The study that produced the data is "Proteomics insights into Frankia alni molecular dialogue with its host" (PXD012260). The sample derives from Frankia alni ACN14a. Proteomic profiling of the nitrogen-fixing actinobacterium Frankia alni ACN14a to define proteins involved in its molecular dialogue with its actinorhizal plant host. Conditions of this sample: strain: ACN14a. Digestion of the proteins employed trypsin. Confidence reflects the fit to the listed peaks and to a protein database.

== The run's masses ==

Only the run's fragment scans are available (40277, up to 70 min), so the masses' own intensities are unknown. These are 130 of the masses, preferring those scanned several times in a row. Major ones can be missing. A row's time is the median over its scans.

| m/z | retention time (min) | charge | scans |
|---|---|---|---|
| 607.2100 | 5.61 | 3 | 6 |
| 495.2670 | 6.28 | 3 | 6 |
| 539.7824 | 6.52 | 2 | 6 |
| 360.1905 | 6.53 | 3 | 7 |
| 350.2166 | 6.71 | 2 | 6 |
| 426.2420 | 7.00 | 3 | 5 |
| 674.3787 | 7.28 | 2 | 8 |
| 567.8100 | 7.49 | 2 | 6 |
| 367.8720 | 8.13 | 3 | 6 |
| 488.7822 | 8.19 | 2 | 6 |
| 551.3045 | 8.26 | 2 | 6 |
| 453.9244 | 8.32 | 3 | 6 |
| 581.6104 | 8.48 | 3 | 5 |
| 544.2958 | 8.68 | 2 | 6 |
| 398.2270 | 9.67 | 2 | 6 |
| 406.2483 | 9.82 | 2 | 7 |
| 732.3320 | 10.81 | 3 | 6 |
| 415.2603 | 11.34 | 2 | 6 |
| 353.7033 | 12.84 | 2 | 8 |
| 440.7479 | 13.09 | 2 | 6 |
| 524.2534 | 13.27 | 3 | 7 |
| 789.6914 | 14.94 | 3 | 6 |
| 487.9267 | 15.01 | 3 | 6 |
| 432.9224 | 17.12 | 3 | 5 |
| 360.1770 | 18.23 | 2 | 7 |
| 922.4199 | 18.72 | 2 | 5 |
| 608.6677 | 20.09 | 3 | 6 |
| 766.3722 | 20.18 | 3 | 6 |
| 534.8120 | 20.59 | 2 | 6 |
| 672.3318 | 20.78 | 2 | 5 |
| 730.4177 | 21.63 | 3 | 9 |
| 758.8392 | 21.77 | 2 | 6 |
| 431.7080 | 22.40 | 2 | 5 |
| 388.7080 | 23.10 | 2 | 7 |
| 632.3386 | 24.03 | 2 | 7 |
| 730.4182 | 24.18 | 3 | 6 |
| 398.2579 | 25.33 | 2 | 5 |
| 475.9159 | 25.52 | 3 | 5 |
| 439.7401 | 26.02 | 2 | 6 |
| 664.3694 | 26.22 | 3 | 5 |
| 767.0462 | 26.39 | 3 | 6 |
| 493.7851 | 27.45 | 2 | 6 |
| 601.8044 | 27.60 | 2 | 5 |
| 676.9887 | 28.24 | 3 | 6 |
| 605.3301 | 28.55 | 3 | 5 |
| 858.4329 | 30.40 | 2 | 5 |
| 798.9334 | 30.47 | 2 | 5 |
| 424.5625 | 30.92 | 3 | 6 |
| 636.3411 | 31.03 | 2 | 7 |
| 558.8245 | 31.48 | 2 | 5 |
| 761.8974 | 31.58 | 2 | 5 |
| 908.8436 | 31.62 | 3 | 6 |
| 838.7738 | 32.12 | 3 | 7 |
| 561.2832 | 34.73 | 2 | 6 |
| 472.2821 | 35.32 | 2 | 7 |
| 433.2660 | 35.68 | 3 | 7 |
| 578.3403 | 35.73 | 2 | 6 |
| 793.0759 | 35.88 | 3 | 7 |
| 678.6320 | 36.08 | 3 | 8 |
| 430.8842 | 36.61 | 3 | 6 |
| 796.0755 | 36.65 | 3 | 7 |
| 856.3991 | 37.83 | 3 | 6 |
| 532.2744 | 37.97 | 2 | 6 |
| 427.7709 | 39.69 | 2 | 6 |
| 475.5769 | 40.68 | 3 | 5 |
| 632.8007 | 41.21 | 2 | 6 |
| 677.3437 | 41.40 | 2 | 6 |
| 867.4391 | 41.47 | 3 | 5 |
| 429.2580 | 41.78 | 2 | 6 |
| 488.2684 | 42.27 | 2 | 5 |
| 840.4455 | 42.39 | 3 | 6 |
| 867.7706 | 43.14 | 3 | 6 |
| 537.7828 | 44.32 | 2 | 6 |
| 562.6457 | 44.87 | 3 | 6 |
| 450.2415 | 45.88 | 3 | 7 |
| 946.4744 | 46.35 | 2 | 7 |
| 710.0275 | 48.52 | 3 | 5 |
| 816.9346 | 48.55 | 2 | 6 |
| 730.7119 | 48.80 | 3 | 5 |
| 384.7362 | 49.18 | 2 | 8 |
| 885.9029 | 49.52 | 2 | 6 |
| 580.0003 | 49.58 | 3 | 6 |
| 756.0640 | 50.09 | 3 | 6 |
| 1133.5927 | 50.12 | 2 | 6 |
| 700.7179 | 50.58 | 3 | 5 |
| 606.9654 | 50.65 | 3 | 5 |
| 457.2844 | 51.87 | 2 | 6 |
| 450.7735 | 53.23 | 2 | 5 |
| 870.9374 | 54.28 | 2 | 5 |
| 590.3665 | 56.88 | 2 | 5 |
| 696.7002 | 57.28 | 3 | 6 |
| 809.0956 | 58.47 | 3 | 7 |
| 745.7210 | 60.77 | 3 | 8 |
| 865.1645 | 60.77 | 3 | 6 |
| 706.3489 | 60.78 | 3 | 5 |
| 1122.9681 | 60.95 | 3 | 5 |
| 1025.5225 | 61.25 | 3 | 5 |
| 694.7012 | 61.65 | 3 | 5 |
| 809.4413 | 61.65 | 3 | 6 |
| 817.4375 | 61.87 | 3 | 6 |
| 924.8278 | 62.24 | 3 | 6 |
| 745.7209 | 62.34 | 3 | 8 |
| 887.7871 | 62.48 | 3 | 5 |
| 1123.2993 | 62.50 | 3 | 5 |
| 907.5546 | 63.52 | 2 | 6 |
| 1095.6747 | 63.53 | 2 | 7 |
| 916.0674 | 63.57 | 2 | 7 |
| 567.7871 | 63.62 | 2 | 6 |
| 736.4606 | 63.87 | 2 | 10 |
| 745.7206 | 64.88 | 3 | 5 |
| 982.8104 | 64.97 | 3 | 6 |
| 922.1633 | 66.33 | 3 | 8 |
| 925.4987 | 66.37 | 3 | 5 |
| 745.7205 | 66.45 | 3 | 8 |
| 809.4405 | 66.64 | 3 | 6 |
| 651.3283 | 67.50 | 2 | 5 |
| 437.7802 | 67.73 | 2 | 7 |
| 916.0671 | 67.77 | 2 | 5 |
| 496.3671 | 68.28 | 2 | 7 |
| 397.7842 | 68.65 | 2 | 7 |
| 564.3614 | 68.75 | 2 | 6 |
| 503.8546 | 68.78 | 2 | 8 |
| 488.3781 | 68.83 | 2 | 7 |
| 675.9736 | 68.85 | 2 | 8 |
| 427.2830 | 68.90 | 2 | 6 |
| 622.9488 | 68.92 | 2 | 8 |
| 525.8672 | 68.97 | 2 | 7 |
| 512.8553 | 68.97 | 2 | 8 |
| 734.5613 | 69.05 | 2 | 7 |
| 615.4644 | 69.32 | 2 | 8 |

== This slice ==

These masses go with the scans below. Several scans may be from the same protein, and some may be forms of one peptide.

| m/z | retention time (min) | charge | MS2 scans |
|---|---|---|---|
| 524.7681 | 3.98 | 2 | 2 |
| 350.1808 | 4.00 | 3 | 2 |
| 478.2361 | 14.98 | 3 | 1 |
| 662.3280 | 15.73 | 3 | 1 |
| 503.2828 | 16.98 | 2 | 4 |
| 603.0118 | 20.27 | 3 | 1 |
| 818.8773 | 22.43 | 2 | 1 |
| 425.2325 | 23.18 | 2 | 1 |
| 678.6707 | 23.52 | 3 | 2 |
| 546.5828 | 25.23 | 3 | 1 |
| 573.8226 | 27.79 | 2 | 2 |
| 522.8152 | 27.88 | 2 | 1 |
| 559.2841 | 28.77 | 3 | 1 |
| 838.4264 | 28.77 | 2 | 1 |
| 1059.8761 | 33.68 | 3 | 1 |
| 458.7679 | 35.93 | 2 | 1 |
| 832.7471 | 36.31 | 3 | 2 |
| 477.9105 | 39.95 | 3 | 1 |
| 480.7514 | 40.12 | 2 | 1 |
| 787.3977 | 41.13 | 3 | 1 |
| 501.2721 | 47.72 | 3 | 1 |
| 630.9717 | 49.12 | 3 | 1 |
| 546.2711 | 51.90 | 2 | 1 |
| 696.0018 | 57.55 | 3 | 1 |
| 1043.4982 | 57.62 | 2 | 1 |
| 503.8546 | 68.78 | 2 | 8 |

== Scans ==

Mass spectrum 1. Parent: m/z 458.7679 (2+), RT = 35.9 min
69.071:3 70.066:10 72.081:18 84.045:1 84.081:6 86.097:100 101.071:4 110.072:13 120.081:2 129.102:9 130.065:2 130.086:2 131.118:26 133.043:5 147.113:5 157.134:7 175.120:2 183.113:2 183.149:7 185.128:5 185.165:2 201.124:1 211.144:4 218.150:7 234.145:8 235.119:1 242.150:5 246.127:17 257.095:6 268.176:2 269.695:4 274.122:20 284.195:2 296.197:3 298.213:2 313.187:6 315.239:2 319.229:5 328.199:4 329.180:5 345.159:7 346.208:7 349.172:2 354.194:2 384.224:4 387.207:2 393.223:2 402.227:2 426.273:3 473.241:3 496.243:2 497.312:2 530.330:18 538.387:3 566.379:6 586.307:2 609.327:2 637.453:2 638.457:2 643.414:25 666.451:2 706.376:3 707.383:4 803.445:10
Possible identities:
#1 IC[+57.0215]LALQAK	near certain
Protein: Cytochrome bc1 complex cytochrome b subunit (qcrB, Q0RFJ4)
Peak identities: 84.05 -> imm Q-17, 84.08 -> imm K-17, 86.10 -> imm L/I, 101.07 -> imm Q, 129.10 -> y1-18, 130.09 -> y1-17, 133.04 -> imm C(cam), 147.11 -> y1, 157.13 -> int(LA-28), 185.13 -> int(LA), 201.12 -> y2-17, 218.15 -> y2, 242.15 -> int(LQ), 246.13 -> a2, 274.12 -> b2, 298.21 -> int(LAL), 313.19 -> int(ALQ), 328.20 -> y3-18, 329.18 -> y3-17, 345.16 -> int(C[+57.0215]LA), 346.21 -> y3, 384.22 -> int(ALQA), 387.21 -> b3, 402.23 -> y7(2+), 426.27 -> int(LALQ), 530.33 -> y5, 643.41 -> y6, 803.45 -> y7
Probable second peptide in the scan: KRPALVPLFDSK, 3+, precursor 457.61. Ions: 234.15 -> y2, 349.17 -> y3, 496.24 -> y4, 566.38 -> b5, 609.33 -> y5, 706.38 -> y6

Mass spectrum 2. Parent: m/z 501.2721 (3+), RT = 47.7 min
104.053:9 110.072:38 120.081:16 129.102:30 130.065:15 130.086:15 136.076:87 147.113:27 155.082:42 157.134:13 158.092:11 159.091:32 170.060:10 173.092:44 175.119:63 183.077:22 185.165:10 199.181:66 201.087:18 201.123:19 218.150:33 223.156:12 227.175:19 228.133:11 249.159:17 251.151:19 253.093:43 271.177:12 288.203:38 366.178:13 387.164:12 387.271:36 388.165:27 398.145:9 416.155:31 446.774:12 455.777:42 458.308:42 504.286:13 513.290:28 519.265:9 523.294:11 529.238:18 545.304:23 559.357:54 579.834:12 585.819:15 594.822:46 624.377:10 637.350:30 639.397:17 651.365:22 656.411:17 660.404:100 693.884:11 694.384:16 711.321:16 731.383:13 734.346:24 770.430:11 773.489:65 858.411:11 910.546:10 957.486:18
Possible identities:
#1 EALYDHLTTAVLR	near certain
Protein: Gfo/Idh/MocA-like oxidoreductase N-terminal domain-containing protein (FRAAL6108, Q0RCU2)
Peak identities: 110.07 -> imm H, 136.08 -> imm Y, 158.09 -> y1-17, 173.09 -> a2, 175.12 -> y1, 183.08 -> b2-18, 201.09 -> b2, 223.16 -> int(HL-28), 251.15 -> int(HL), 253.09 -> int(DH), 271.18 -> y2-17, 288.20 -> y2, 366.18 -> int(DHL), 387.27 -> y3, 416.16 -> int(YDH), 446.77 -> y8-18(2+), 455.78 -> y8(2+), 458.31 -> y4, 504.29 -> y9-18(2+), 513.29 -> y9(2+), 529.24 -> int(LYDH), 559.36 -> y5, 585.82 -> y10-18(2+), 594.82 -> y10(2+), 651.37 -> y11(2+), 660.40 -> y6, 773.49 -> y7, 910.55 -> y8
Probable second peptide in the scan: RQLLQMWGAEIR, 3+, precursor 500.94. Ions: 545.30 -> y5, 639.40 -> b5, 731.38 -> y6, 770.43 -> b6

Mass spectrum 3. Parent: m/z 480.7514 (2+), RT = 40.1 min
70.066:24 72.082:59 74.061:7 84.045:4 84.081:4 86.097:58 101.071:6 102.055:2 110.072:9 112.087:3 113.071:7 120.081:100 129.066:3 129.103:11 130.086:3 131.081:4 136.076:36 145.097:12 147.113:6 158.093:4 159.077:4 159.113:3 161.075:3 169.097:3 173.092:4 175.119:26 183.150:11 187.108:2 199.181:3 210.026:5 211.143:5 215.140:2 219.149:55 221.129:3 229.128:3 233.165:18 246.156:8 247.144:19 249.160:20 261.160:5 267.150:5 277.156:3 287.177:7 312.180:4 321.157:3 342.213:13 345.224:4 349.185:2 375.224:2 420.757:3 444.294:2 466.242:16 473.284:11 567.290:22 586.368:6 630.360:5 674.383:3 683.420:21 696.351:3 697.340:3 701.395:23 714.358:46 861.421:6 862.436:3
Possible identities:
#1 VFFTGAYR	near certain
Protein: Cytochrome bc1 complex cytochrome b subunit (qcrB, Q0RFJ4)
Peak identities: 72.08 -> imm V, 74.06 -> imm T, 101.07 -> int(GA-28), 112.09 -> imm R-17, 120.08 -> imm F, 129.07 -> int(GA), 131.08 -> int(TG-28), 136.08 -> imm Y, 158.09 -> y1-17, 159.08 -> int(TG), 175.12 -> y1, 219.15 -> a2, 247.14 -> b2, 321.16 -> y2-17, 466.24 -> y4, 567.29 -> y5, 696.35 -> y6-18, 714.36 -> y6, 861.42 -> y7
Probable second peptide in the scan: FLAGEVGIR, 2+, precursor 481.28. Ions: 261.16 -> b2, 345.22 -> y3, 444.29 -> y4, 630.36 -> y6, 701.40 -> y7

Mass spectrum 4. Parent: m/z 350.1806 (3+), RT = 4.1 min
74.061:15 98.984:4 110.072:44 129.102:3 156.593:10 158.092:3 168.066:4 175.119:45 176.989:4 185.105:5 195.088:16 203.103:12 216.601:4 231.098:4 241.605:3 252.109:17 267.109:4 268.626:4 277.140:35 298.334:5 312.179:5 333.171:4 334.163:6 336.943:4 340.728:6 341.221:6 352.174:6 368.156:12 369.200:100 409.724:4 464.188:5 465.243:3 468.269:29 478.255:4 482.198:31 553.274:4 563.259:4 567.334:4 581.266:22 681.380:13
Possible identities:
#1 TEHNVVGHR	near certain
Protein: Cytochrome bc1 complex cytochrome b subunit (qcrB, Q0RFJ4)
Peak identities: 74.06 -> a1, 110.07 -> imm H, 156.59 -> y2(2+), 158.09 -> y1-17, 175.12 -> y1, 185.11 -> y3(2+), 195.09 -> int(GH), 203.10 -> a2, 231.10 -> b2, 241.61 -> b4(2+), 252.11 -> int(HN), 267.11 -> int(EH), 312.18 -> y2, 352.17 -> y3-17, 368.16 -> b3, 369.20 -> y3, 409.72 -> y7(2+), 464.19 -> b4-18, 465.24 -> y8-18(2+), 468.27 -> y4, 482.20 -> b4, 553.27 -> a5, 563.26 -> b5-18, 567.33 -> y5, 581.27 -> b5, 681.38 -> y6

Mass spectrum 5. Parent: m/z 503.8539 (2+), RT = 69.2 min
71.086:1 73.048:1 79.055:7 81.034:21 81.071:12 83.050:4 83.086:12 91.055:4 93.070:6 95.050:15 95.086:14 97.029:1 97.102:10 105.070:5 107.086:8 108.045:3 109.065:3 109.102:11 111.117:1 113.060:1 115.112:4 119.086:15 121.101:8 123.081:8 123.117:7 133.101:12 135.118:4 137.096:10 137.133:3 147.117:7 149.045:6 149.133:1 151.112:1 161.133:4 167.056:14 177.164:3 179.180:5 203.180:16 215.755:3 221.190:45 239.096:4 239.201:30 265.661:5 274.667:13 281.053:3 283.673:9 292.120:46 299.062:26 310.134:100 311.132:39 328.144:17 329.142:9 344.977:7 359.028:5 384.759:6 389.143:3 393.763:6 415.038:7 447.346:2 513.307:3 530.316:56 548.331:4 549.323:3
Possible identities: no peptide assigned

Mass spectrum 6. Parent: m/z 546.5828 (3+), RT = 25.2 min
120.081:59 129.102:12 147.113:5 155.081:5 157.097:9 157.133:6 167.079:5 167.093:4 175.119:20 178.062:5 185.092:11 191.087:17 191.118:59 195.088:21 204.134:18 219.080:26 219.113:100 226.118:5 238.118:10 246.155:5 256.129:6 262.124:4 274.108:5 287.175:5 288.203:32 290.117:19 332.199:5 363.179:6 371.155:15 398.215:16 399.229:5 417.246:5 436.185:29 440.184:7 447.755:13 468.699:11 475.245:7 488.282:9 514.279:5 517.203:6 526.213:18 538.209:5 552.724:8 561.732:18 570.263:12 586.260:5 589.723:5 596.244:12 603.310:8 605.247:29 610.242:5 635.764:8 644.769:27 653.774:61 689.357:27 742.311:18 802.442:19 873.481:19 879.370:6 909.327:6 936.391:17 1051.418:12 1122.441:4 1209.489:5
Possible identities:
#1 FALPSAN[+0.9840]GHGDGDGHGK	near certain
Protein: Cytochrome bc1 complex cytochrome b subunit (qcrB, Q0RFJ4)
Peak identities: 120.08 -> imm F, 129.10 -> y1-18, 147.11 -> y1, 157.10 -> int(PS-28), 167.09 -> int(GH-28), 185.09 -> int(PS), 191.12 -> a2, 195.09 -> int(GH), 204.13 -> y2, 219.11 -> b2, 238.12 -> int(PSA-18), 256.13 -> int(PSA), 332.20 -> b3, 371.16 -> int(PSAN[+0.9840]), 398.22 -> y4, 436.19 -> y14(3+), 440.18 -> y9(2+), 468.70 -> y10(2+), 517.20 -> y11-18(2+), 526.21 -> y11(2+), 552.72 -> y12-18(2+), 561.73 -> y12(2+), 570.26 -> y6, 596.24 -> y13-18(2+), 605.25 -> y13(2+), 644.77 -> y14-18(2+), 653.77 -> y14(2+), 742.31 -> y8, 879.37 -> y9, 936.39 -> y10, 1051.42 -> y11, 1209.49 -> y13

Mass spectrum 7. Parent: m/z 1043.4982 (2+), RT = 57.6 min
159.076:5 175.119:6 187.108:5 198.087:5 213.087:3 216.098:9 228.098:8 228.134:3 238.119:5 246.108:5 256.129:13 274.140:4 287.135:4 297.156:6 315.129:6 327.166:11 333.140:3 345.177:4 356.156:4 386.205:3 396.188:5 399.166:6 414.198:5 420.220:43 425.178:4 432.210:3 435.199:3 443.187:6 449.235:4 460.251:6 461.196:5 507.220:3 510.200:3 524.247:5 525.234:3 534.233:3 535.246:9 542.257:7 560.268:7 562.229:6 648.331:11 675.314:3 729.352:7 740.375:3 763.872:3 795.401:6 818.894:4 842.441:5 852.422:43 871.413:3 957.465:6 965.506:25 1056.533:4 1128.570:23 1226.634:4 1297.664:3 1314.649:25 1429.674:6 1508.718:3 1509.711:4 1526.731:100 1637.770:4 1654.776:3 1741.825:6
Possible identities:
#1 VSSASQPDWYIGFLDGSTR	near certain
Protein: Cytochrome bc1 complex cytochrome b subunit (qcrB, Q0RFJ4)
Peak identities: 159.08 -> int(SA), 175.12 -> y1, 187.11 -> b2, 198.09 -> int(SQ-18), 213.09 -> int(PD), 216.10 -> int(SQ), 228.10 -> int(SSA-18), 246.11 -> int(SSA), 256.13 -> b3-18, 274.14 -> b3, 287.14 -> int(ASQ), 327.17 -> b4-18, 333.14 -> int(SSAS), 345.18 -> b4, 399.17 -> int(PDW), 414.20 -> b5-18, 420.22 -> y4, 432.21 -> b5, 535.25 -> y5, 542.26 -> b6-18, 560.27 -> b6, 562.23 -> int(PDWY), 648.33 -> y6, 675.31 -> int(PDWYI), 763.87 -> y13(2+), 795.40 -> y7, 818.89 -> y14-18(2+), 852.42 -> y8, 871.41 -> y15(2+), 965.51 -> y9, 1128.57 -> y10, 1314.65 -> y11, 1429.67 -> y12, 1508.72 -> y13-18, 1509.71 -> y13-17, 1526.73 -> y13, 1637.77 -> y14-17, 1654.78 -> y14, 1741.83 -> y15

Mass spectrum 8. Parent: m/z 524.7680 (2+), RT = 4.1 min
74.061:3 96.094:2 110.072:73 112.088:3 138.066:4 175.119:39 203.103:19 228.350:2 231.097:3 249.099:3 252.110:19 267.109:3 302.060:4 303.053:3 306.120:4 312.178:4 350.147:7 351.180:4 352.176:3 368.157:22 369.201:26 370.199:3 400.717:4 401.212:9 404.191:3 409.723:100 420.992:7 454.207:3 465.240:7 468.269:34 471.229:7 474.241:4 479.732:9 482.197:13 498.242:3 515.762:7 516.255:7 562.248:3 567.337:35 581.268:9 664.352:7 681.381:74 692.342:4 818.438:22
Same neutral mass as scan 4, at another charge and at about the same time. Shared peaks include scan 4's b5, y1, y2, y3, y4, y5, y6 and y7(2+).
Possible identities:
#1 TEHNVVGHR	near certain
Protein: Cytochrome bc1 complex cytochrome b subunit (qcrB, Q0RFJ4)
Peak identities: 74.06 -> a1, 110.07 -> imm H, 112.09 -> imm R-17, 175.12 -> y1, 203.10 -> a2, 231.10 -> b2, 249.10 -> int(EH-18), 252.11 -> int(HN), 267.11 -> int(EH), 312.18 -> y2, 350.15 -> b3-18, 351.18 -> int(HNV), 352.18 -> y3-17, 368.16 -> b3, 369.20 -> y3, 401.21 -> y7-17(2+), 409.72 -> y7(2+), 454.21 -> a4, 465.24 -> y8-18(2+), 468.27 -> y4, 474.24 -> y8(2+), 482.20 -> b4, 515.76 -> p-18(2+), 516.26 -> p-17(2+), 567.34 -> y5, 581.27 -> b5, 664.35 -> y6-17, 681.38 -> y6, 818.44 -> y7

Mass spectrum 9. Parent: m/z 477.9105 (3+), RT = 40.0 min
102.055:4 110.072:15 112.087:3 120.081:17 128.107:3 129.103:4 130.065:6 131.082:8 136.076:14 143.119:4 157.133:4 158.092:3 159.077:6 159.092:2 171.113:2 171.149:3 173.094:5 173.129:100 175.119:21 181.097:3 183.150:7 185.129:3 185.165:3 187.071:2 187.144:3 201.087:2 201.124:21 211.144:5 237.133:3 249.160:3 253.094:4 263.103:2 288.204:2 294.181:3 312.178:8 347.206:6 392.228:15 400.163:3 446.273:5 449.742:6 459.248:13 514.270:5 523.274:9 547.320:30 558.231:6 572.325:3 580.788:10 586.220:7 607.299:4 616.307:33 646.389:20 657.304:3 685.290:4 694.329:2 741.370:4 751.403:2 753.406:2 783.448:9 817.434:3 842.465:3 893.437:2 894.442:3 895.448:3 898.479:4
Possible identities:
#1 SLADFDHVTVATR	near certain
Protein: Gfo/Idh/MocA-like oxidoreductase N-terminal domain-containing protein (FRAAL6108, Q0RCU2)
Peak identities: 110.07 -> imm H, 112.09 -> imm R-17, 120.08 -> imm F, 143.12 -> int(VA-28), 157.13 -> int(LA-28), 158.09 -> y1-17, 159.08 -> int(AD-28), 171.11 -> int(VA), 173.09 -> int(AT), 173.13 -> a2, 175.12 -> y1, 185.13 -> int(LA), 187.07 -> int(AD), 201.12 -> b2, 237.13 -> int(HV), 253.09 -> int(DH), 263.10 -> int(DF), 347.21 -> y3, 392.23 -> y7(2+), 400.16 -> int(FDH), 446.27 -> y4, 449.74 -> y8(2+), 514.27 -> y9-18(2+), 523.27 -> y9(2+), 547.32 -> y5, 580.79 -> y10(2+), 607.30 -> y11-18(2+), 616.31 -> y11(2+), 646.39 -> y6, 783.45 -> y7, 898.48 -> y8

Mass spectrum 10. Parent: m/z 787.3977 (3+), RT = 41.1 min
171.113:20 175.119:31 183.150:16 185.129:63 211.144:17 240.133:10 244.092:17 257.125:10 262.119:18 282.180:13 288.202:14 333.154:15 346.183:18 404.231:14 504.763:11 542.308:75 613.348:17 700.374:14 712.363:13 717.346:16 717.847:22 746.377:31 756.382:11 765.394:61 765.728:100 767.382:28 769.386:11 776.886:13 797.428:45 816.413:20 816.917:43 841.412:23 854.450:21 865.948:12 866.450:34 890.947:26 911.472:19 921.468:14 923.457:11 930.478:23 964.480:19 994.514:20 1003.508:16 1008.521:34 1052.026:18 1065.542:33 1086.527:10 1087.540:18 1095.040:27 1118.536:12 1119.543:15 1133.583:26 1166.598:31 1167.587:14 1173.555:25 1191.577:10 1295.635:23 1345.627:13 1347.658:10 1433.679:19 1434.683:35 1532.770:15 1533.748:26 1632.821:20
Possible identities:
#1 AVGGFFVEEKETGPGGPSAPVGGGR with an M+1 precursor	near certain
Protein: Cytochrome bc1 complex cytochrome b subunit (qcrB, Q0RFJ4)
Peak identities: 171.11 -> b2, 175.12 -> y1, 262.12 -> int(GGF), 346.18 -> y4, 504.76 -> y12(2+), 542.31 -> y6, 613.35 -> y7, 700.37 -> y8, 712.36 -> y16(2+), 776.89 -> y17(2+), 797.43 -> y9, 841.41 -> y18(2+), 854.45 -> y10, 890.95 -> y19(2+), 911.47 -> y11, 964.48 -> y20(2+), 1008.52 -> y12, 1065.54 -> y13, 1086.53 -> y23-17(2+), 1095.04 -> y23(2+), 1166.60 -> y14, 1295.64 -> y15

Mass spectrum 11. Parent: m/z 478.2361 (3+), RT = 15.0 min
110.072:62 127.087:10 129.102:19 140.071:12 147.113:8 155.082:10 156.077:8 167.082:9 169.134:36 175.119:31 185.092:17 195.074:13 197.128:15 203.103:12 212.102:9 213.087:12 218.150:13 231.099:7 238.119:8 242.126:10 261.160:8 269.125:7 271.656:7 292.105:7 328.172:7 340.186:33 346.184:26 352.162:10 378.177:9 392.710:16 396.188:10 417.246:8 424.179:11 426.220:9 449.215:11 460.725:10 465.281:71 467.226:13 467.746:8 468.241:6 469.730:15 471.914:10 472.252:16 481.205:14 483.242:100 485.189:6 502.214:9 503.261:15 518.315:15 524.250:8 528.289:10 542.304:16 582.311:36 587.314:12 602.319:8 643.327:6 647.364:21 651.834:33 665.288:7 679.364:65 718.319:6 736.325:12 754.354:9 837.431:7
Possible identities:
#1 ETGPGGPSAPVGGGRH	near certain
Protein: Cytochrome bc1 complex cytochrome b subunit (qcrB, Q0RFJ4)
Peak identities: 110.07 -> imm H, 156.08 -> y1, 203.10 -> a2, 212.10 -> int(GPG), 213.09 -> b2-18, 231.10 -> b2, 242.13 -> y5(2+), 269.13 -> int(GPGG), 328.17 -> int(GGGR), 340.19 -> y7(2+), 396.19 -> int(PGGPS), 424.18 -> b5-18, 426.22 -> y4, 467.23 -> int(PGGPSA), 467.75 -> y10(2+), 481.21 -> b6-18, 483.24 -> y5, 582.31 -> y6, 643.33 -> y15-18(2+), 665.29 -> b8-18, 679.36 -> y7, 736.33 -> b9-18, 837.43 -> y9

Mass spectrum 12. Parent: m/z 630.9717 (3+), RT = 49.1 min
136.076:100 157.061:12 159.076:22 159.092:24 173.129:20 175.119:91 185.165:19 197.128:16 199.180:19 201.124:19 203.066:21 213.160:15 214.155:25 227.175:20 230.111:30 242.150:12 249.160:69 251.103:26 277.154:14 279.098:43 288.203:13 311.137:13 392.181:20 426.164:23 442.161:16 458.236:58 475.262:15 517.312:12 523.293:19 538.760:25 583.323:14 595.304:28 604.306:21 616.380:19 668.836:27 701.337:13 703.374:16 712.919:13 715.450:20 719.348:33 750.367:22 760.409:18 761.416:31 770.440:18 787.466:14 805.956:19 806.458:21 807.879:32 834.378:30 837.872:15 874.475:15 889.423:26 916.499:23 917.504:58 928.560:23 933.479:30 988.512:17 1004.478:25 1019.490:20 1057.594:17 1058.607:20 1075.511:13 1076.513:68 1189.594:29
Possible identities:
#1 IYDYFLGGKDNFPADR	near certain
Protein: Methyltransferase (FRAAL3172, Q0RKY9)
Peak identities: 136.08 -> imm Y, 175.12 -> y1, 249.16 -> a2, 251.10 -> int(YD-28), 277.15 -> b2, 279.10 -> int(YD), 311.14 -> int(YF), 392.18 -> b3, 426.16 -> int(DYF), 442.16 -> int(YDY), 458.24 -> y4, 538.76 -> y10(2+), 595.30 -> y11(2+), 668.84 -> y12(2+), 701.34 -> y6-18, 719.35 -> y6, 750.37 -> y13(2+), 807.88 -> y14(2+), 834.38 -> y7, 1019.49 -> y9, 1076.51 -> y10, 1189.59 -> y11
Probable second peptide in the scan: QIAFNSGLEGGVVVDKVR, 3+, precursor 630.01. Ions: 242.15 -> b2, 517.31 -> y4, 616.38 -> y5, 715.45 -> y6, 928.56 -> y9, 1057.59 -> y10

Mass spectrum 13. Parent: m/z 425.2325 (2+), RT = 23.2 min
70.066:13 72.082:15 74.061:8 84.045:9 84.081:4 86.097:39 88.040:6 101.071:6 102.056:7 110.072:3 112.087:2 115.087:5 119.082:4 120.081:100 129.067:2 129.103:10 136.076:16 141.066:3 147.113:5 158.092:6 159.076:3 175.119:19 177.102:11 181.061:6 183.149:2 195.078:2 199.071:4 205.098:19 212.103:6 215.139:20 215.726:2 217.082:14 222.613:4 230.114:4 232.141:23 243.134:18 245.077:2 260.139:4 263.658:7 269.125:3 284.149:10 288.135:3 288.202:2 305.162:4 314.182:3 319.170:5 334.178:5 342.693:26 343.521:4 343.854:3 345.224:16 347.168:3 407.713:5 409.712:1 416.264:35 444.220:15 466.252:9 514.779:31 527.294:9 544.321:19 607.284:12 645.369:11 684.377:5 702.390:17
Possible identities:
#1 FGTQAGLR	near certain
Protein: Cytochrome bc1 complex cytochrome b subunit (qcrB, Q0RFJ4)
Peak identities: 74.06 -> imm T, 84.05 -> imm Q-17, 86.10 -> imm L/I, 101.07 -> imm Q, 112.09 -> imm R-17, 120.08 -> imm F, 129.07 -> int(AG), 141.07 -> int(GT-18), 158.09 -> y1-17, 159.08 -> int(GT), 175.12 -> y1, 177.10 -> a2, 205.10 -> b2, 212.10 -> int(TQ-18), 230.11 -> int(TQ), 288.14 -> b3-18, 288.20 -> y2, 314.18 -> y6-18(2+), 342.69 -> y7-18(2+), 345.22 -> y3, 416.26 -> y4, 527.29 -> y5-17, 544.32 -> y5, 645.37 -> y6, 684.38 -> y7-18, 702.39 -> y7

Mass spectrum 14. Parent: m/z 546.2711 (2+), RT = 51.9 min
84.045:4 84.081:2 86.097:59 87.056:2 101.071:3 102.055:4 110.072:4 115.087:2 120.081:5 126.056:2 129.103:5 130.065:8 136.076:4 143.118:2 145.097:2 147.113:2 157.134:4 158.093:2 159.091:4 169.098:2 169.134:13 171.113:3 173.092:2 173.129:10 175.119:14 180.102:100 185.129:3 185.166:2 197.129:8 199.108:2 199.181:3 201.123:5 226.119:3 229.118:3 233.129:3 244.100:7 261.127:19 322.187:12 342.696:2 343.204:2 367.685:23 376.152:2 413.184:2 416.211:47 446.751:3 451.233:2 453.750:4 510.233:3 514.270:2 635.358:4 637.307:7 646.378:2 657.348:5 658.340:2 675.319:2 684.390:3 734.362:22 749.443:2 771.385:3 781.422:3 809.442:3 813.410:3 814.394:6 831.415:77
Possible identities:
#1 LM[+15.9949]PPWEFR	near certain
Protein: Cytochrome bc1 complex cytochrome b subunit (qcrB, Q0RFJ4)
Peak identities: 84.05 -> imm E-18, 86.10 -> imm L/I, 102.06 -> imm E, 120.08 -> imm F, 158.09 -> y1-17, 159.09 -> imm W, 175.12 -> y1, 197.13 -> b2-64, 233.13 -> a2, 261.13 -> b2, 322.19 -> y2, 367.69 -> y5(2+), 413.18 -> int(PWE), 416.21 -> y6(2+), 451.23 -> y3, 510.23 -> int(PPWE), 514.27 -> p-64(2+), 637.31 -> y4, 734.36 -> y5, 813.41 -> y6-18, 814.39 -> y6-17, 831.42 -> y6

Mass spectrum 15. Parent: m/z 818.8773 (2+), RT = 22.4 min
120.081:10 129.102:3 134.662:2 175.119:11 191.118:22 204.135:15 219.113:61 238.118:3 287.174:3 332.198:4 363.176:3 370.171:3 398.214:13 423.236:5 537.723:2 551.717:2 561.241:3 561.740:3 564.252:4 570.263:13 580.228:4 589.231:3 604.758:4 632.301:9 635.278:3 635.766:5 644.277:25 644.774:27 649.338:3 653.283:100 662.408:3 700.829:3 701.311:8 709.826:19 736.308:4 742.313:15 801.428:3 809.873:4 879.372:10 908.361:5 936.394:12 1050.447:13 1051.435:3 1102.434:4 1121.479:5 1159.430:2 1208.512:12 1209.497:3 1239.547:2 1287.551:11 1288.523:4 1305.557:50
Compared with scan 6, the neutral mass is about 0.99 Da lighter. Recurring here: that scan's b2, b3, y2, y4, y6, y8, y9 and y10. Moved by the same mass, divided by the ion's charge: that scan's y11 to 1050.45, y12(2+) to 561.24, y13 to 1208.51, y13(2+) to 604.76, y14(2+) to 653.28.
Possible identities:
#1 FALPSANGHGDGDGHGK	near certain
Protein: Cytochrome bc1 complex cytochrome b subunit (qcrB, Q0RFJ4)
Peak identities: 120.08 -> imm F, 129.10 -> y1-18, 191.12 -> a2, 204.14 -> y2, 219.11 -> b2, 332.20 -> b3, 370.17 -> int(PSAN), 398.21 -> y4, 561.24 -> y12(2+), 561.74 -> y12(2+) iso1, 564.25 -> int(PSANGH), 570.26 -> y6, 604.76 -> y13(2+), 644.28 -> y14-18(2+), 644.77 -> y14-17(2+), 653.28 -> y14(2+), 700.83 -> y15-18(2+), 701.31 -> y15-17(2+), 709.83 -> y15(2+), 742.31 -> y8, 809.87 -> p-18(2+), 879.37 -> y9, 936.39 -> y10, 1050.45 -> y11, 1121.48 -> y12, 1208.51 -> y13, 1239.55 -> b13, 1287.55 -> y14-18, 1288.52 -> y14-17, 1305.56 -> y14

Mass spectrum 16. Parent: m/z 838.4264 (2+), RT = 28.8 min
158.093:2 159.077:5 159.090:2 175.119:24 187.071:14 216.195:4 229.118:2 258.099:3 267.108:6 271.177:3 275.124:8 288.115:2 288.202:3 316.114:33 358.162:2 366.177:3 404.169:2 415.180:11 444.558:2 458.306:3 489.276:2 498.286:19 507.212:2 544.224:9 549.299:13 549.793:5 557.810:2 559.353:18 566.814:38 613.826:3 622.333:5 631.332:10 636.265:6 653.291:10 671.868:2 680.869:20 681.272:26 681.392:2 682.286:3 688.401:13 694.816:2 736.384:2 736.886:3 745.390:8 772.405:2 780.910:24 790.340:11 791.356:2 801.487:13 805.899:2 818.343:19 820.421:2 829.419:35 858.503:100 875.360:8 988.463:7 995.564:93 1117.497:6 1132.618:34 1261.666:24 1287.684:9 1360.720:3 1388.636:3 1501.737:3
Possible identities:
#1 DAEVEHHGIETGIIR	near certain
Protein: Cytochrome bc1 complex cytochrome b subunit (qcrB, Q0RFJ4)
Peak identities: 158.09 -> y1-17, 159.08 -> a2, 175.12 -> y1, 187.07 -> b2, 229.12 -> int(EV), 267.11 -> int(EH), 271.18 -> y2-17, 275.12 -> int(HH), 288.12 -> a3, 288.20 -> y2, 316.11 -> b3, 358.16 -> int(EVE), 366.18 -> int(VEH), 404.17 -> int(EHH), 415.18 -> b4, 458.31 -> y4, 489.28 -> y9-18(2+), 498.29 -> y9(2+), 544.22 -> b5, 557.81 -> y10-18(2+), 559.35 -> y5, 566.81 -> y10(2+), 622.33 -> y11-18(2+), 631.33 -> y11(2+), 653.29 -> a6, 671.87 -> y12-18(2+), 680.87 -> y12(2+), 681.27 -> b6, 688.40 -> y6, 694.82 -> b13(2+), 736.38 -> y13-18(2+), 736.89 -> y13-17(2+), 745.39 -> y13(2+), 772.41 -> y14-17(2+), 780.91 -> y14(2+), 801.49 -> y7, 818.34 -> b7, 829.42 -> p-18(2+), 858.50 -> y8, 875.36 -> b8, 988.46 -> b9, 995.56 -> y9, 1117.50 -> b10, 1132.62 -> y10, 1261.67 -> y11, 1360.72 -> y12, 1388.64 -> b13, 1501.74 -> b14

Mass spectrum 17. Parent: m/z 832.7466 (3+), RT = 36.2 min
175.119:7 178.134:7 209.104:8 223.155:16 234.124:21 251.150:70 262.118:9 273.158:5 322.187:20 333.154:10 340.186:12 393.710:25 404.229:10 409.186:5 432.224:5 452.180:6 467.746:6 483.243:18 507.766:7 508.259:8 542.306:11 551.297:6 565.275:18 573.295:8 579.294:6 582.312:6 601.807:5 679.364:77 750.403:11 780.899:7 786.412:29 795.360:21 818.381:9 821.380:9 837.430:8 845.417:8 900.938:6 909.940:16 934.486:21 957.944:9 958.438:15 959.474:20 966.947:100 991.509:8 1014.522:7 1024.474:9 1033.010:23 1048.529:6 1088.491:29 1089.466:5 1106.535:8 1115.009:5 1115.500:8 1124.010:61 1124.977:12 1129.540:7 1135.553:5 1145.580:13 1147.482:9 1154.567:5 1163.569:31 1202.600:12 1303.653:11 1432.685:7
Against scan 11, this peptide measures about 1063.53 Da heavier. Shared peaks include that scan's y5, y6, y7, y7(2+), y9 and y10(2+).
Possible identities:
#1 AVGGFFVEEKETGPGGPSAPVGGGRH	near certain
Protein: Cytochrome bc1 complex cytochrome b subunit (qcrB, Q0RFJ4)
Peak identities: 262.12 -> int(GGF), 340.19 -> y7(2+), 404.23 -> a5, 409.19 -> int(GGFF), 432.22 -> b5, 467.75 -> y10(2+), 483.24 -> y5, 551.30 -> a6, 573.30 -> y13(2+), 579.29 -> b6, 582.31 -> y6, 601.81 -> y14(2+), 679.36 -> y7, 750.40 -> y8, 780.90 -> y17(2+), 837.43 -> y9, 845.42 -> y18(2+), 909.94 -> y19(2+), 934.49 -> y10, 959.47 -> y20(2+), 991.51 -> y11, 1033.01 -> y21(2+), 1048.53 -> y12, 1106.54 -> y22(2+), 1145.58 -> y13, 1154.57 -> y24-18(2+), 1163.57 -> y24(2+), 1202.60 -> y14, 1303.65 -> y15, 1432.69 -> y16

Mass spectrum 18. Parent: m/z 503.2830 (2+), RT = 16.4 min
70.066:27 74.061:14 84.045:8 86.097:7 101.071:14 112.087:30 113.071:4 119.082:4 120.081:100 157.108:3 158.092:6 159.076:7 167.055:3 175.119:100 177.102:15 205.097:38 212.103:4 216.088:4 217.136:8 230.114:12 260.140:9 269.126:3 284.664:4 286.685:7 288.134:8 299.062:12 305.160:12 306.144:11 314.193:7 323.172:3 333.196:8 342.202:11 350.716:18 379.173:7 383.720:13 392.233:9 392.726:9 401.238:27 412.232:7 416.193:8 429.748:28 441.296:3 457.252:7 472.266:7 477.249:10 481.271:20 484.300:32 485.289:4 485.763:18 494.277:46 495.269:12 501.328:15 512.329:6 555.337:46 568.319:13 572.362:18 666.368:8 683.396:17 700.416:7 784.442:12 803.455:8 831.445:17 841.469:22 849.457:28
Against scan 13, the neutral mass is about 156.10 Da heavier. Recurring here: scan 13's b2 and y1. Moved by the same mass: that scan's y3 to 501.33 (y4 here), y4 to 572.36 (y5 here), y5 to 700.42 (y6 here).
Possible identities:
#1 FGTQAGLRR	near certain
Protein: Cytochrome bc1 complex cytochrome b subunit (qcrB, Q0RFJ4)
Peak identities: 74.06 -> imm T, 84.05 -> imm Q-17, 86.10 -> imm L/I, 101.07 -> imm Q, 112.09 -> imm R-17, 120.08 -> imm F, 157.11 -> y1-18, 158.09 -> y1-17, 159.08 -> int(GT), 175.12 -> y1, 177.10 -> a2, 205.10 -> b2, 212.10 -> int(TQ-18), 230.11 -> int(TQ), 286.69 -> y5(2+), 288.13 -> b3-18, 306.14 -> b3, 314.19 -> y2-17, 342.20 -> y6-17(2+), 350.72 -> y6(2+), 392.23 -> y7-18(2+), 392.73 -> y7-17(2+), 401.24 -> y7(2+), 416.19 -> b4-18, 429.75 -> y8(2+), 484.30 -> y4-17, 494.28 -> p-18(2+), 501.33 -> y4, 555.34 -> y5-17, 572.36 -> y5, 683.40 -> y6-17, 700.42 -> y6, 784.44 -> y7-17, 803.46 -> a8, 831.45 -> b8, 841.47 -> y8-17

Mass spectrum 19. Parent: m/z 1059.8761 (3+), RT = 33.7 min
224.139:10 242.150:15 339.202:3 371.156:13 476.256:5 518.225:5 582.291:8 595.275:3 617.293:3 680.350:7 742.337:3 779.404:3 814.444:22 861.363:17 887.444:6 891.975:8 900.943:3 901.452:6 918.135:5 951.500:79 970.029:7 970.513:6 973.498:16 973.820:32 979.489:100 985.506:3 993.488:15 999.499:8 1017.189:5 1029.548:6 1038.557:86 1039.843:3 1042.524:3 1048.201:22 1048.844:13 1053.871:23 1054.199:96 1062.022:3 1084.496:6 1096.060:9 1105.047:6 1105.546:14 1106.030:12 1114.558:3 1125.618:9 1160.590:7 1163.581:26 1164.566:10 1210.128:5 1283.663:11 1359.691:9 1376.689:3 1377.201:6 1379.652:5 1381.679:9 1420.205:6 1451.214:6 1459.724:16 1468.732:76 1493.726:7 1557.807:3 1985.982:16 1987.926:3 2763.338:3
Possible identities:
#1 QLPSGEFVEDHRPKPTPVPDHPLVTNDR	near certain
Protein: Cytochrome bc1 complex cytochrome b subunit (qcrB, Q0RFJ4)
Peak identities: 224.14 -> b2-18, 242.15 -> b2, 339.20 -> b3, 371.16 -> int(PSGE), 476.26 -> y8(2+), 518.23 -> int(PSGEF), 582.29 -> y10(2+), 595.28 -> b6-17, 617.29 -> int(PSGEFV), 680.35 -> y12(2+), 742.34 -> b7-17, 779.40 -> y14(2+), 814.44 -> y7, 891.98 -> y16(2+), 900.94 -> b16-18(2+), 901.45 -> b16-17(2+), 951.50 -> y8, 970.03 -> y17(2+), 979.49 -> y26(3+), 999.50 -> b18-17(2+), 1017.19 -> y27(3+), 1029.55 -> y18-18(2+), 1038.56 -> y18(2+), 1053.87 -> p-18(3+), 1054.20 -> p-17(3+), 1084.50 -> b10-18, 1096.06 -> y19(2+), 1105.05 -> b20-18(2+), 1105.55 -> b20-17(2+), 1160.59 -> y20(2+), 1163.58 -> y10, 1210.13 -> y21(2+), 1283.66 -> y22(2+), 1359.69 -> y12, 1376.69 -> y24(2+), 1377.20 -> y24(2+) iso1, 1420.21 -> y25(2+), 1459.72 -> y26-18(2+), 1468.73 -> y26(2+), 1493.73 -> b27-17(2+), 1557.81 -> y14

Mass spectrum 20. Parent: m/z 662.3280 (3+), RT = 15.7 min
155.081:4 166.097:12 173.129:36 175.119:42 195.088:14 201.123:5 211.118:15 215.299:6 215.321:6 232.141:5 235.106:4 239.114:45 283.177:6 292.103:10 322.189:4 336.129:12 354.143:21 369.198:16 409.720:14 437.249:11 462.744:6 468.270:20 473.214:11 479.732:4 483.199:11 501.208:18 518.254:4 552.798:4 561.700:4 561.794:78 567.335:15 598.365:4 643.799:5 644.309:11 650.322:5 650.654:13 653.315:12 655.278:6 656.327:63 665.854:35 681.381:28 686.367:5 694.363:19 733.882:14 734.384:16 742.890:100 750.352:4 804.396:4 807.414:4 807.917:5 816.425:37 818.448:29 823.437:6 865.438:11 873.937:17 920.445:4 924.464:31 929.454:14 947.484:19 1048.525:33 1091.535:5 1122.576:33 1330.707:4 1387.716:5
Against scan 8, the neutral mass is about 936.44 Da heavier. Recurring here: that scan's y1, y3, y4, y5, y6, y7 and y7(2+).
Possible identities:
#1 HTDFPGPGKTEHNVVGHR	near certain
Protein: Cytochrome bc1 complex cytochrome b subunit (qcrB, Q0RFJ4)
Peak identities: 155.08 -> int(PG), 175.12 -> y1, 195.09 -> int(GH), 211.12 -> a2, 239.11 -> b2, 283.18 -> int(PGK), 336.13 -> b3-18, 354.14 -> b3, 369.20 -> y3, 409.72 -> y7(2+), 437.25 -> int(PGPGK), 468.27 -> y4, 473.21 -> a4, 483.20 -> b4-18, 501.21 -> b4, 567.34 -> y5, 643.80 -> b12-18(2+), 650.32 -> int(PGKTEH), 655.28 -> b6, 656.33 -> p-18(3+), 665.85 -> y12(2+), 681.38 -> y6, 694.36 -> y13(2+), 733.88 -> y14-18(2+), 734.38 -> y14-17(2+), 742.89 -> y14(2+), 750.35 -> b14-18(2+), 807.41 -> y15-18(2+), 807.92 -> y15-17(2+), 816.43 -> y15(2+), 818.45 -> y7, 865.44 -> y16-17(2+), 873.94 -> y16(2+), 924.46 -> y17(2+), 929.45 -> y8-18, 947.48 -> y8, 1048.53 -> y9, 1330.71 -> y12, 1387.72 -> y13

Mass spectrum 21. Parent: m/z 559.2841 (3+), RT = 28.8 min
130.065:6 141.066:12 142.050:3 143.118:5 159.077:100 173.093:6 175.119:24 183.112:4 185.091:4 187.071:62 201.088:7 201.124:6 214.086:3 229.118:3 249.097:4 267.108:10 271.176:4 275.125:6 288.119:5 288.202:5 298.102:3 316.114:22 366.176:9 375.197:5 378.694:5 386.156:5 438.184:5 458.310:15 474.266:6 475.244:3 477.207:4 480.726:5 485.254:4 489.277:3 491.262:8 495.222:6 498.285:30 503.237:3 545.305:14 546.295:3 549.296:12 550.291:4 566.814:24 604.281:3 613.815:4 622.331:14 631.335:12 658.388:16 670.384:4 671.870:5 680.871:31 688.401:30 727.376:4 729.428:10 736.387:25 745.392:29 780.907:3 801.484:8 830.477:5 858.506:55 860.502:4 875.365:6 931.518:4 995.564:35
The same neutral mass as scan 16, at another charge and at about the same time. The peaks in common include scan 16's y8, y9, y9(2+), y10(2+), y11(2+), y12(2+), y13(2+) and y14(2+).
Possible identities:
#1 DAEVEHHGIETGIIR	near certain
Protein: Cytochrome bc1 complex cytochrome b subunit (qcrB, Q0RFJ4)
Peak identities: 159.08 -> a2, 173.09 -> int(AE-28), 175.12 -> y1, 187.07 -> b2, 201.09 -> int(AE), 201.12 -> int(EV-28), 229.12 -> int(EV), 249.10 -> int(EH-18), 267.11 -> int(EH), 271.18 -> y2-17, 275.13 -> int(HH), 288.12 -> a3, 288.20 -> y2, 298.10 -> b3-18, 316.11 -> b3, 366.18 -> int(VEH), 438.18 -> b8(2+), 458.31 -> y4, 489.28 -> y9-18(2+), 495.22 -> int(EVEH), 498.29 -> y9(2+), 503.24 -> int(VEHH), 566.81 -> y10(2+), 622.33 -> y11-18(2+), 631.34 -> y11(2+), 670.38 -> y6-18, 671.87 -> y12-18(2+), 680.87 -> y12(2+), 688.40 -> y6, 736.39 -> y13-18(2+), 745.39 -> y13(2+), 780.91 -> y14(2+), 801.48 -> y7, 858.51 -> y8, 875.37 -> b8, 995.56 -> y9

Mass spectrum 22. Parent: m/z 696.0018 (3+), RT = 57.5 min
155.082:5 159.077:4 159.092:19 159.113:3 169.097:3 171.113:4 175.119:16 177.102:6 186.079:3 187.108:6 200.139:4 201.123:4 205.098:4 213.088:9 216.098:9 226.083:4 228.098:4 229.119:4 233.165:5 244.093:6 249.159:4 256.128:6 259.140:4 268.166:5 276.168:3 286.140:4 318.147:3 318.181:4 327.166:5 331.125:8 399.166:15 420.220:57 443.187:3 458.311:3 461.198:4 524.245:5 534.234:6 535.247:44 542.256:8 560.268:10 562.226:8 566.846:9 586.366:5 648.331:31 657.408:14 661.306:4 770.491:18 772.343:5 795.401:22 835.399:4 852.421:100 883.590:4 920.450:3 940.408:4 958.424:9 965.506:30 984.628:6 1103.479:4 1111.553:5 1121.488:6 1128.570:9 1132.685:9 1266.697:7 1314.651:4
Same neutral mass as scan 7, in a different charge state and at about the same time. Shared peaks include scan 7's y4, y5, y6, y7, y8, y9, y10 and y11.
Possible identities:
#1 VSSASQPDWYIGFLDGSTR	near certain
Protein: Cytochrome bc1 complex cytochrome b subunit (qcrB, Q0RFJ4)
Peak identities: 159.08 -> int(SA), 159.09 -> imm W, 159.11 -> a2, 169.10 -> b2-18, 171.11 -> int(IG), 175.12 -> y1, 177.10 -> int(GF-28), 187.11 -> b2, 201.12 -> int(LD-28), 205.10 -> int(GF), 213.09 -> int(PD), 229.12 -> int(LD), 256.13 -> b3-18, 259.14 -> y2-17, 276.17 -> y2, 286.14 -> int(LDG), 318.18 -> int(IGF), 327.17 -> b4-18, 399.17 -> int(PDW), 420.22 -> y4, 535.25 -> y5, 542.26 -> b6-18, 560.27 -> b6, 562.23 -> int(PDWY), 648.33 -> y6, 772.34 -> b8, 795.40 -> y7, 835.40 -> y8-17, 852.42 -> y8, 940.41 -> b9-18, 958.42 -> b9, 965.51 -> y9, 1103.48 -> b10-18, 1121.49 -> b10, 1128.57 -> y10, 1314.65 -> y11
Probable second peptide in the scan: TNDVAGDGTTTATILAQALVR, 3+, precursor 696.70. Ions: 216.10 -> b2, 331.13 -> b3, 458.31 -> y4, 586.37 -> y5, 657.41 -> y6, 770.49 -> y7

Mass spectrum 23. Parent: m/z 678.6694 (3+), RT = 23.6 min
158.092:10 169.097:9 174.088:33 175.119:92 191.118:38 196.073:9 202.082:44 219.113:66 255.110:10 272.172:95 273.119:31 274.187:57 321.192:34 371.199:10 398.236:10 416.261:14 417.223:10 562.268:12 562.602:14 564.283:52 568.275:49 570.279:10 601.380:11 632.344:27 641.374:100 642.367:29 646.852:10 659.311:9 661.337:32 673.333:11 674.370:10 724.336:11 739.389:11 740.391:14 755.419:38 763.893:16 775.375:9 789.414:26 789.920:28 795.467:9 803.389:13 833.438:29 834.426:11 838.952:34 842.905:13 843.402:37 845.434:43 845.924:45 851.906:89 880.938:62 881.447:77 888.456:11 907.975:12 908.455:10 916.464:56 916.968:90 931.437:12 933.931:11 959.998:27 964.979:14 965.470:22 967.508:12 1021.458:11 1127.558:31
Against scan 15, this peptide measures about 397.25 Da heavier. Recurring here: that scan's b2. Shifted by that mass, divided by the ion's charge: that scan's y2 to 601.38 (y6 here), y4 to 795.47 (y8 here), y6 to 967.51 (y10 here), y13(2+) to 803.39 (y17(2+) here), y14(2+) to 851.91 (y18(2+) here).
Possible identities:
#1 FALPSANGHGDGDGHGKGLAR	near certain
Protein: Cytochrome bc1 complex cytochrome b subunit (qcrB, Q0RFJ4)
Peak identities: 158.09 -> y1-17, 175.12 -> y1, 191.12 -> a2, 219.11 -> b2, 398.24 -> y8(2+), 416.26 -> y4, 568.28 -> y18(3+), 570.28 -> y12(2+), 601.38 -> y6, 724.34 -> y15(2+), 795.47 -> y8, 803.39 -> y17(2+), 842.91 -> y18-18(2+), 843.40 -> y18-17(2+), 851.91 -> y18(2+), 908.46 -> y19(2+), 967.51 -> y10
Probable second peptide in the scan: NSAAYWRGDEKNPQLQR, 3+, precursor 678.34. Ions: 202.08 -> b2, 273.12 -> b3, 641.37 -> y5, 755.42 -> y6, 1021.46 -> b9

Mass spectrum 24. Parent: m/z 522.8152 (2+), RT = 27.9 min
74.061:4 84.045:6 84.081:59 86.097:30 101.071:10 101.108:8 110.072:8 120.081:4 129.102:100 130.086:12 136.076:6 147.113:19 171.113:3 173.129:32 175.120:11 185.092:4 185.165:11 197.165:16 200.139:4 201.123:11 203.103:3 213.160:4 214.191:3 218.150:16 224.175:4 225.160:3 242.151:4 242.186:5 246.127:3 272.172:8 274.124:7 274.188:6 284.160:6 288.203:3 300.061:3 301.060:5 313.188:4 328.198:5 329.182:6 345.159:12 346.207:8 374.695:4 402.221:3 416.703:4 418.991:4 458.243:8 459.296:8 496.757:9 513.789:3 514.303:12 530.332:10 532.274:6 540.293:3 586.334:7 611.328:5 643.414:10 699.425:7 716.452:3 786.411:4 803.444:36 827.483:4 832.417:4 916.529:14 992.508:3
Against scan 1, this peptide measures about 128.09 Da heavier. Shared peaks include that scan's y1, y2, y3, y5, y6 and y7. Shifted by that mass: scan 1's b2 to 402.22 (b3 here).
Possible identities:
#1 KIC[+57.0215]LALQAK	near certain
Protein: Cytochrome bc1 complex cytochrome b subunit (qcrB, Q0RFJ4)
Peak identities: 84.05 -> imm Q-17, 84.08 -> imm K-17, 86.10 -> imm L/I, 101.07 -> imm Q, 101.11 -> a1, 129.10 -> y1-18, 130.09 -> y1-17, 147.11 -> y1, 200.14 -> y2-18, 201.12 -> y2-17, 214.19 -> a2, 218.15 -> y2, 224.18 -> b2-18, 225.16 -> b2-17, 242.19 -> b2, 313.19 -> int(ALQ), 328.20 -> y3-18, 329.18 -> y3-17, 345.16 -> int(C[+57.0215]LA), 346.21 -> y3, 402.22 -> b3, 458.24 -> int(IC[+57.0215]LA), 459.30 -> y4, 514.30 -> p-17(2+), 530.33 -> y5, 586.33 -> b5, 643.41 -> y6, 699.43 -> b6, 786.41 -> y7-17, 803.44 -> y7, 827.48 -> b7, 916.53 -> y8

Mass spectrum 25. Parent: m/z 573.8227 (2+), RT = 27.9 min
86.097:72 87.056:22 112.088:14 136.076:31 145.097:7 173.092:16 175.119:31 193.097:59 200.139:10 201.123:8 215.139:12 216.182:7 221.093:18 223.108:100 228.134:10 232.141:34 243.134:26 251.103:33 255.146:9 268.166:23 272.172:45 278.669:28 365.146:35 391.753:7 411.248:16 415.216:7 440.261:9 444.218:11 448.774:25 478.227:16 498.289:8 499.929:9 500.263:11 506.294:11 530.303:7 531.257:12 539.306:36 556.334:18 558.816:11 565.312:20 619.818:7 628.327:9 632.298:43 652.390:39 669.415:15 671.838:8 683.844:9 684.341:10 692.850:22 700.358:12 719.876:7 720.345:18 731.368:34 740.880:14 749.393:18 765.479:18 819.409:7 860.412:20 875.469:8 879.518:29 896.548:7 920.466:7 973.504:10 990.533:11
Possible identities:
#1 SYNLLQRPR	near certain
Protein: Cytochrome bc1 complex cytochrome b subunit (qcrB, Q0RFJ4)
Peak identities: 86.10 -> imm L/I, 87.06 -> imm N, 112.09 -> imm R-17, 136.08 -> imm Y, 175.12 -> y1, 200.14 -> int(NL-28), 223.11 -> a2, 228.13 -> int(NL), 251.10 -> b2, 255.15 -> y2-17, 272.17 -> y2, 278.67 -> y4(2+), 365.15 -> b3, 391.75 -> y6(2+), 411.25 -> y3-17, 440.26 -> y7-17(2+), 448.77 -> y7(2+), 478.23 -> b4, 530.30 -> y8(2+), 539.31 -> y4-17, 556.33 -> y4, 565.31 -> p-17(2+), 652.39 -> y5-17, 669.42 -> y5, 765.48 -> y6-17, 875.47 -> b7, 879.52 -> y7-17, 896.55 -> y7
Probable second peptide in the scan: ATLEVTSPDGR, 2+, precursor 573.29. Ions: 173.09 -> b2, 232.14 -> y2, 415.22 -> b4, 444.22 -> y4, 632.30 -> y6, 731.37 -> y7, 860.41 -> y8

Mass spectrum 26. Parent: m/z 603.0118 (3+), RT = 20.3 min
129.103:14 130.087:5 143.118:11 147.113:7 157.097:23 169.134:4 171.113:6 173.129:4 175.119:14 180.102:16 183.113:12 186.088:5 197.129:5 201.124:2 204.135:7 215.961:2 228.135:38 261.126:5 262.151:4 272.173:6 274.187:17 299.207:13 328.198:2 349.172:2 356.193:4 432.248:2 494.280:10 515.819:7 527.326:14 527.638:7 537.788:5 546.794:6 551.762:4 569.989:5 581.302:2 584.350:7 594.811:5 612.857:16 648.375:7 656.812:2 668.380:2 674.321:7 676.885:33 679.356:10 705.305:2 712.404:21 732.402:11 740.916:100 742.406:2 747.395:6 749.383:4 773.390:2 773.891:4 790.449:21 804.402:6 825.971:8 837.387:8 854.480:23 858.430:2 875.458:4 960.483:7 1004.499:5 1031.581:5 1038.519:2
Possible identities:
#1 VGAVGAGAGHGPVHVLRPR	near certain
Protein: Gfo/Idh/MocA-like oxidoreductase N-terminal domain-containing protein (FRAAL6108, Q0RCU2)
Peak identities: 129.10 -> a2, 143.12 -> int(AV-28), 157.10 -> b2, 169.13 -> int(PV-28), 171.11 -> int(AV), 175.12 -> y1, 186.09 -> int(GAG), 197.13 -> int(PV), 228.14 -> b3, 272.17 -> y2, 515.82 -> y9(2+), 569.99 -> y18(3+), 584.35 -> y10(2+), 612.86 -> y11(2+), 648.38 -> y12(2+), 668.38 -> y13-17(2+), 676.89 -> y13(2+), 712.40 -> y14(2+), 732.40 -> y15-17(2+), 740.92 -> y15(2+), 790.45 -> y16(2+), 825.97 -> y17(2+), 854.48 -> y18(2+)

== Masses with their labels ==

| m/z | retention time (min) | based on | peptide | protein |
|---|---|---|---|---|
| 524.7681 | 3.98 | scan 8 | TEHNVVGHR | qcrB |
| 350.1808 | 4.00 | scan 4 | TEHNVVGHR | qcrB |
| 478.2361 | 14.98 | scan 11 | ETGPGGPSAPVGGGRH | qcrB |
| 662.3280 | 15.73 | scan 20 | HTDFPGPGKTEHNVVGHR | qcrB |
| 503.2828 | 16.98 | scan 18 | FGTQAGLRR | qcrB |
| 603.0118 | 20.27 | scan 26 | VGAVGAGAGHGPVHVLRPR | Gfo/Idh/MocA-like oxidoreductase N-terminal domain-containing protein (Q0RCU2) |
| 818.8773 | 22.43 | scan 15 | FALPSANGHGDGDGHGK | qcrB |
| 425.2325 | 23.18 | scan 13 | FGTQAGLR | qcrB |
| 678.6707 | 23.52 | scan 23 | FALPSANGHGDGDGHGKGLAR | qcrB |
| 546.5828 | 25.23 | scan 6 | FALPSAN[+0.9840]GHGDGDGHGK | qcrB |
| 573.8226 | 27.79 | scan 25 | SYNLLQRPR | qcrB |
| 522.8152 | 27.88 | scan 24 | KIC[+57.0215]LALQAK | qcrB |
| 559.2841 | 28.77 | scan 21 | DAEVEHHGIETGIIR | qcrB |
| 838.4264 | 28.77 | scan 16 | DAEVEHHGIETGIIR | qcrB |
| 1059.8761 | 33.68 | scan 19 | QLPSGEFVEDHRPKPTPVPDHPLVTNDR | qcrB |
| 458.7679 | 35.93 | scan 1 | IC[+57.0215]LALQAK | qcrB |
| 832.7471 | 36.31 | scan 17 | AVGGFFVEEKETGPGGPSAPVGGGRH | qcrB |
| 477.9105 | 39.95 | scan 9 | SLADFDHVTVATR | Gfo/Idh/MocA-like oxidoreductase N-terminal domain-containing protein (Q0RCU2) |
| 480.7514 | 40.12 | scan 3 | VFFTGAYR | qcrB |
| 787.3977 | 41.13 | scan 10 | AVGGFFVEEKETGPGGPSAPVGGGR with an M+1 precursor | qcrB |
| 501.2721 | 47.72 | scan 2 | EALYDHLTTAVLR | Gfo/Idh/MocA-like oxidoreductase N-terminal domain-containing protein (Q0RCU2) |
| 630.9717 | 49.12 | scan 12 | IYDYFLGGKDNFPADR | Methyltransferase (Q0RKY9) |
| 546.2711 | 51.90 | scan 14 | LM[+15.9949]PPWEFR | qcrB |
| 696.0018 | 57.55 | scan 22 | VSSASQPDWYIGFLDGSTR | qcrB |
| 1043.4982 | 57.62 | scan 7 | VSSASQPDWYIGFLDGSTR | qcrB |
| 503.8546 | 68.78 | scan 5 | no label | - |

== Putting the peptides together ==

- Scans 1, 3, 4, 6, 7, 8, 10, 11, 13, 14, 15, 16, 17, 18, 19, 20, 21, 22, 23, 24 and 25: 17 peptides of Cytochrome bc1 complex cytochrome b subunit (qcrB, Q0RFJ4). These scans cover residues 27-35, 134-141, 241-258, 301-327, 367-375, 435-507 and 512-537 of its 537 residues.
- Scans 2, 9 and 26: 3 peptides of Gfo/Idh/MocA-like oxidoreductase N-terminal domain-containing protein (FRAAL6108, Q0RCU2). These scans cover residues 185-197, 244-262 and 330-342 of its 392 residues.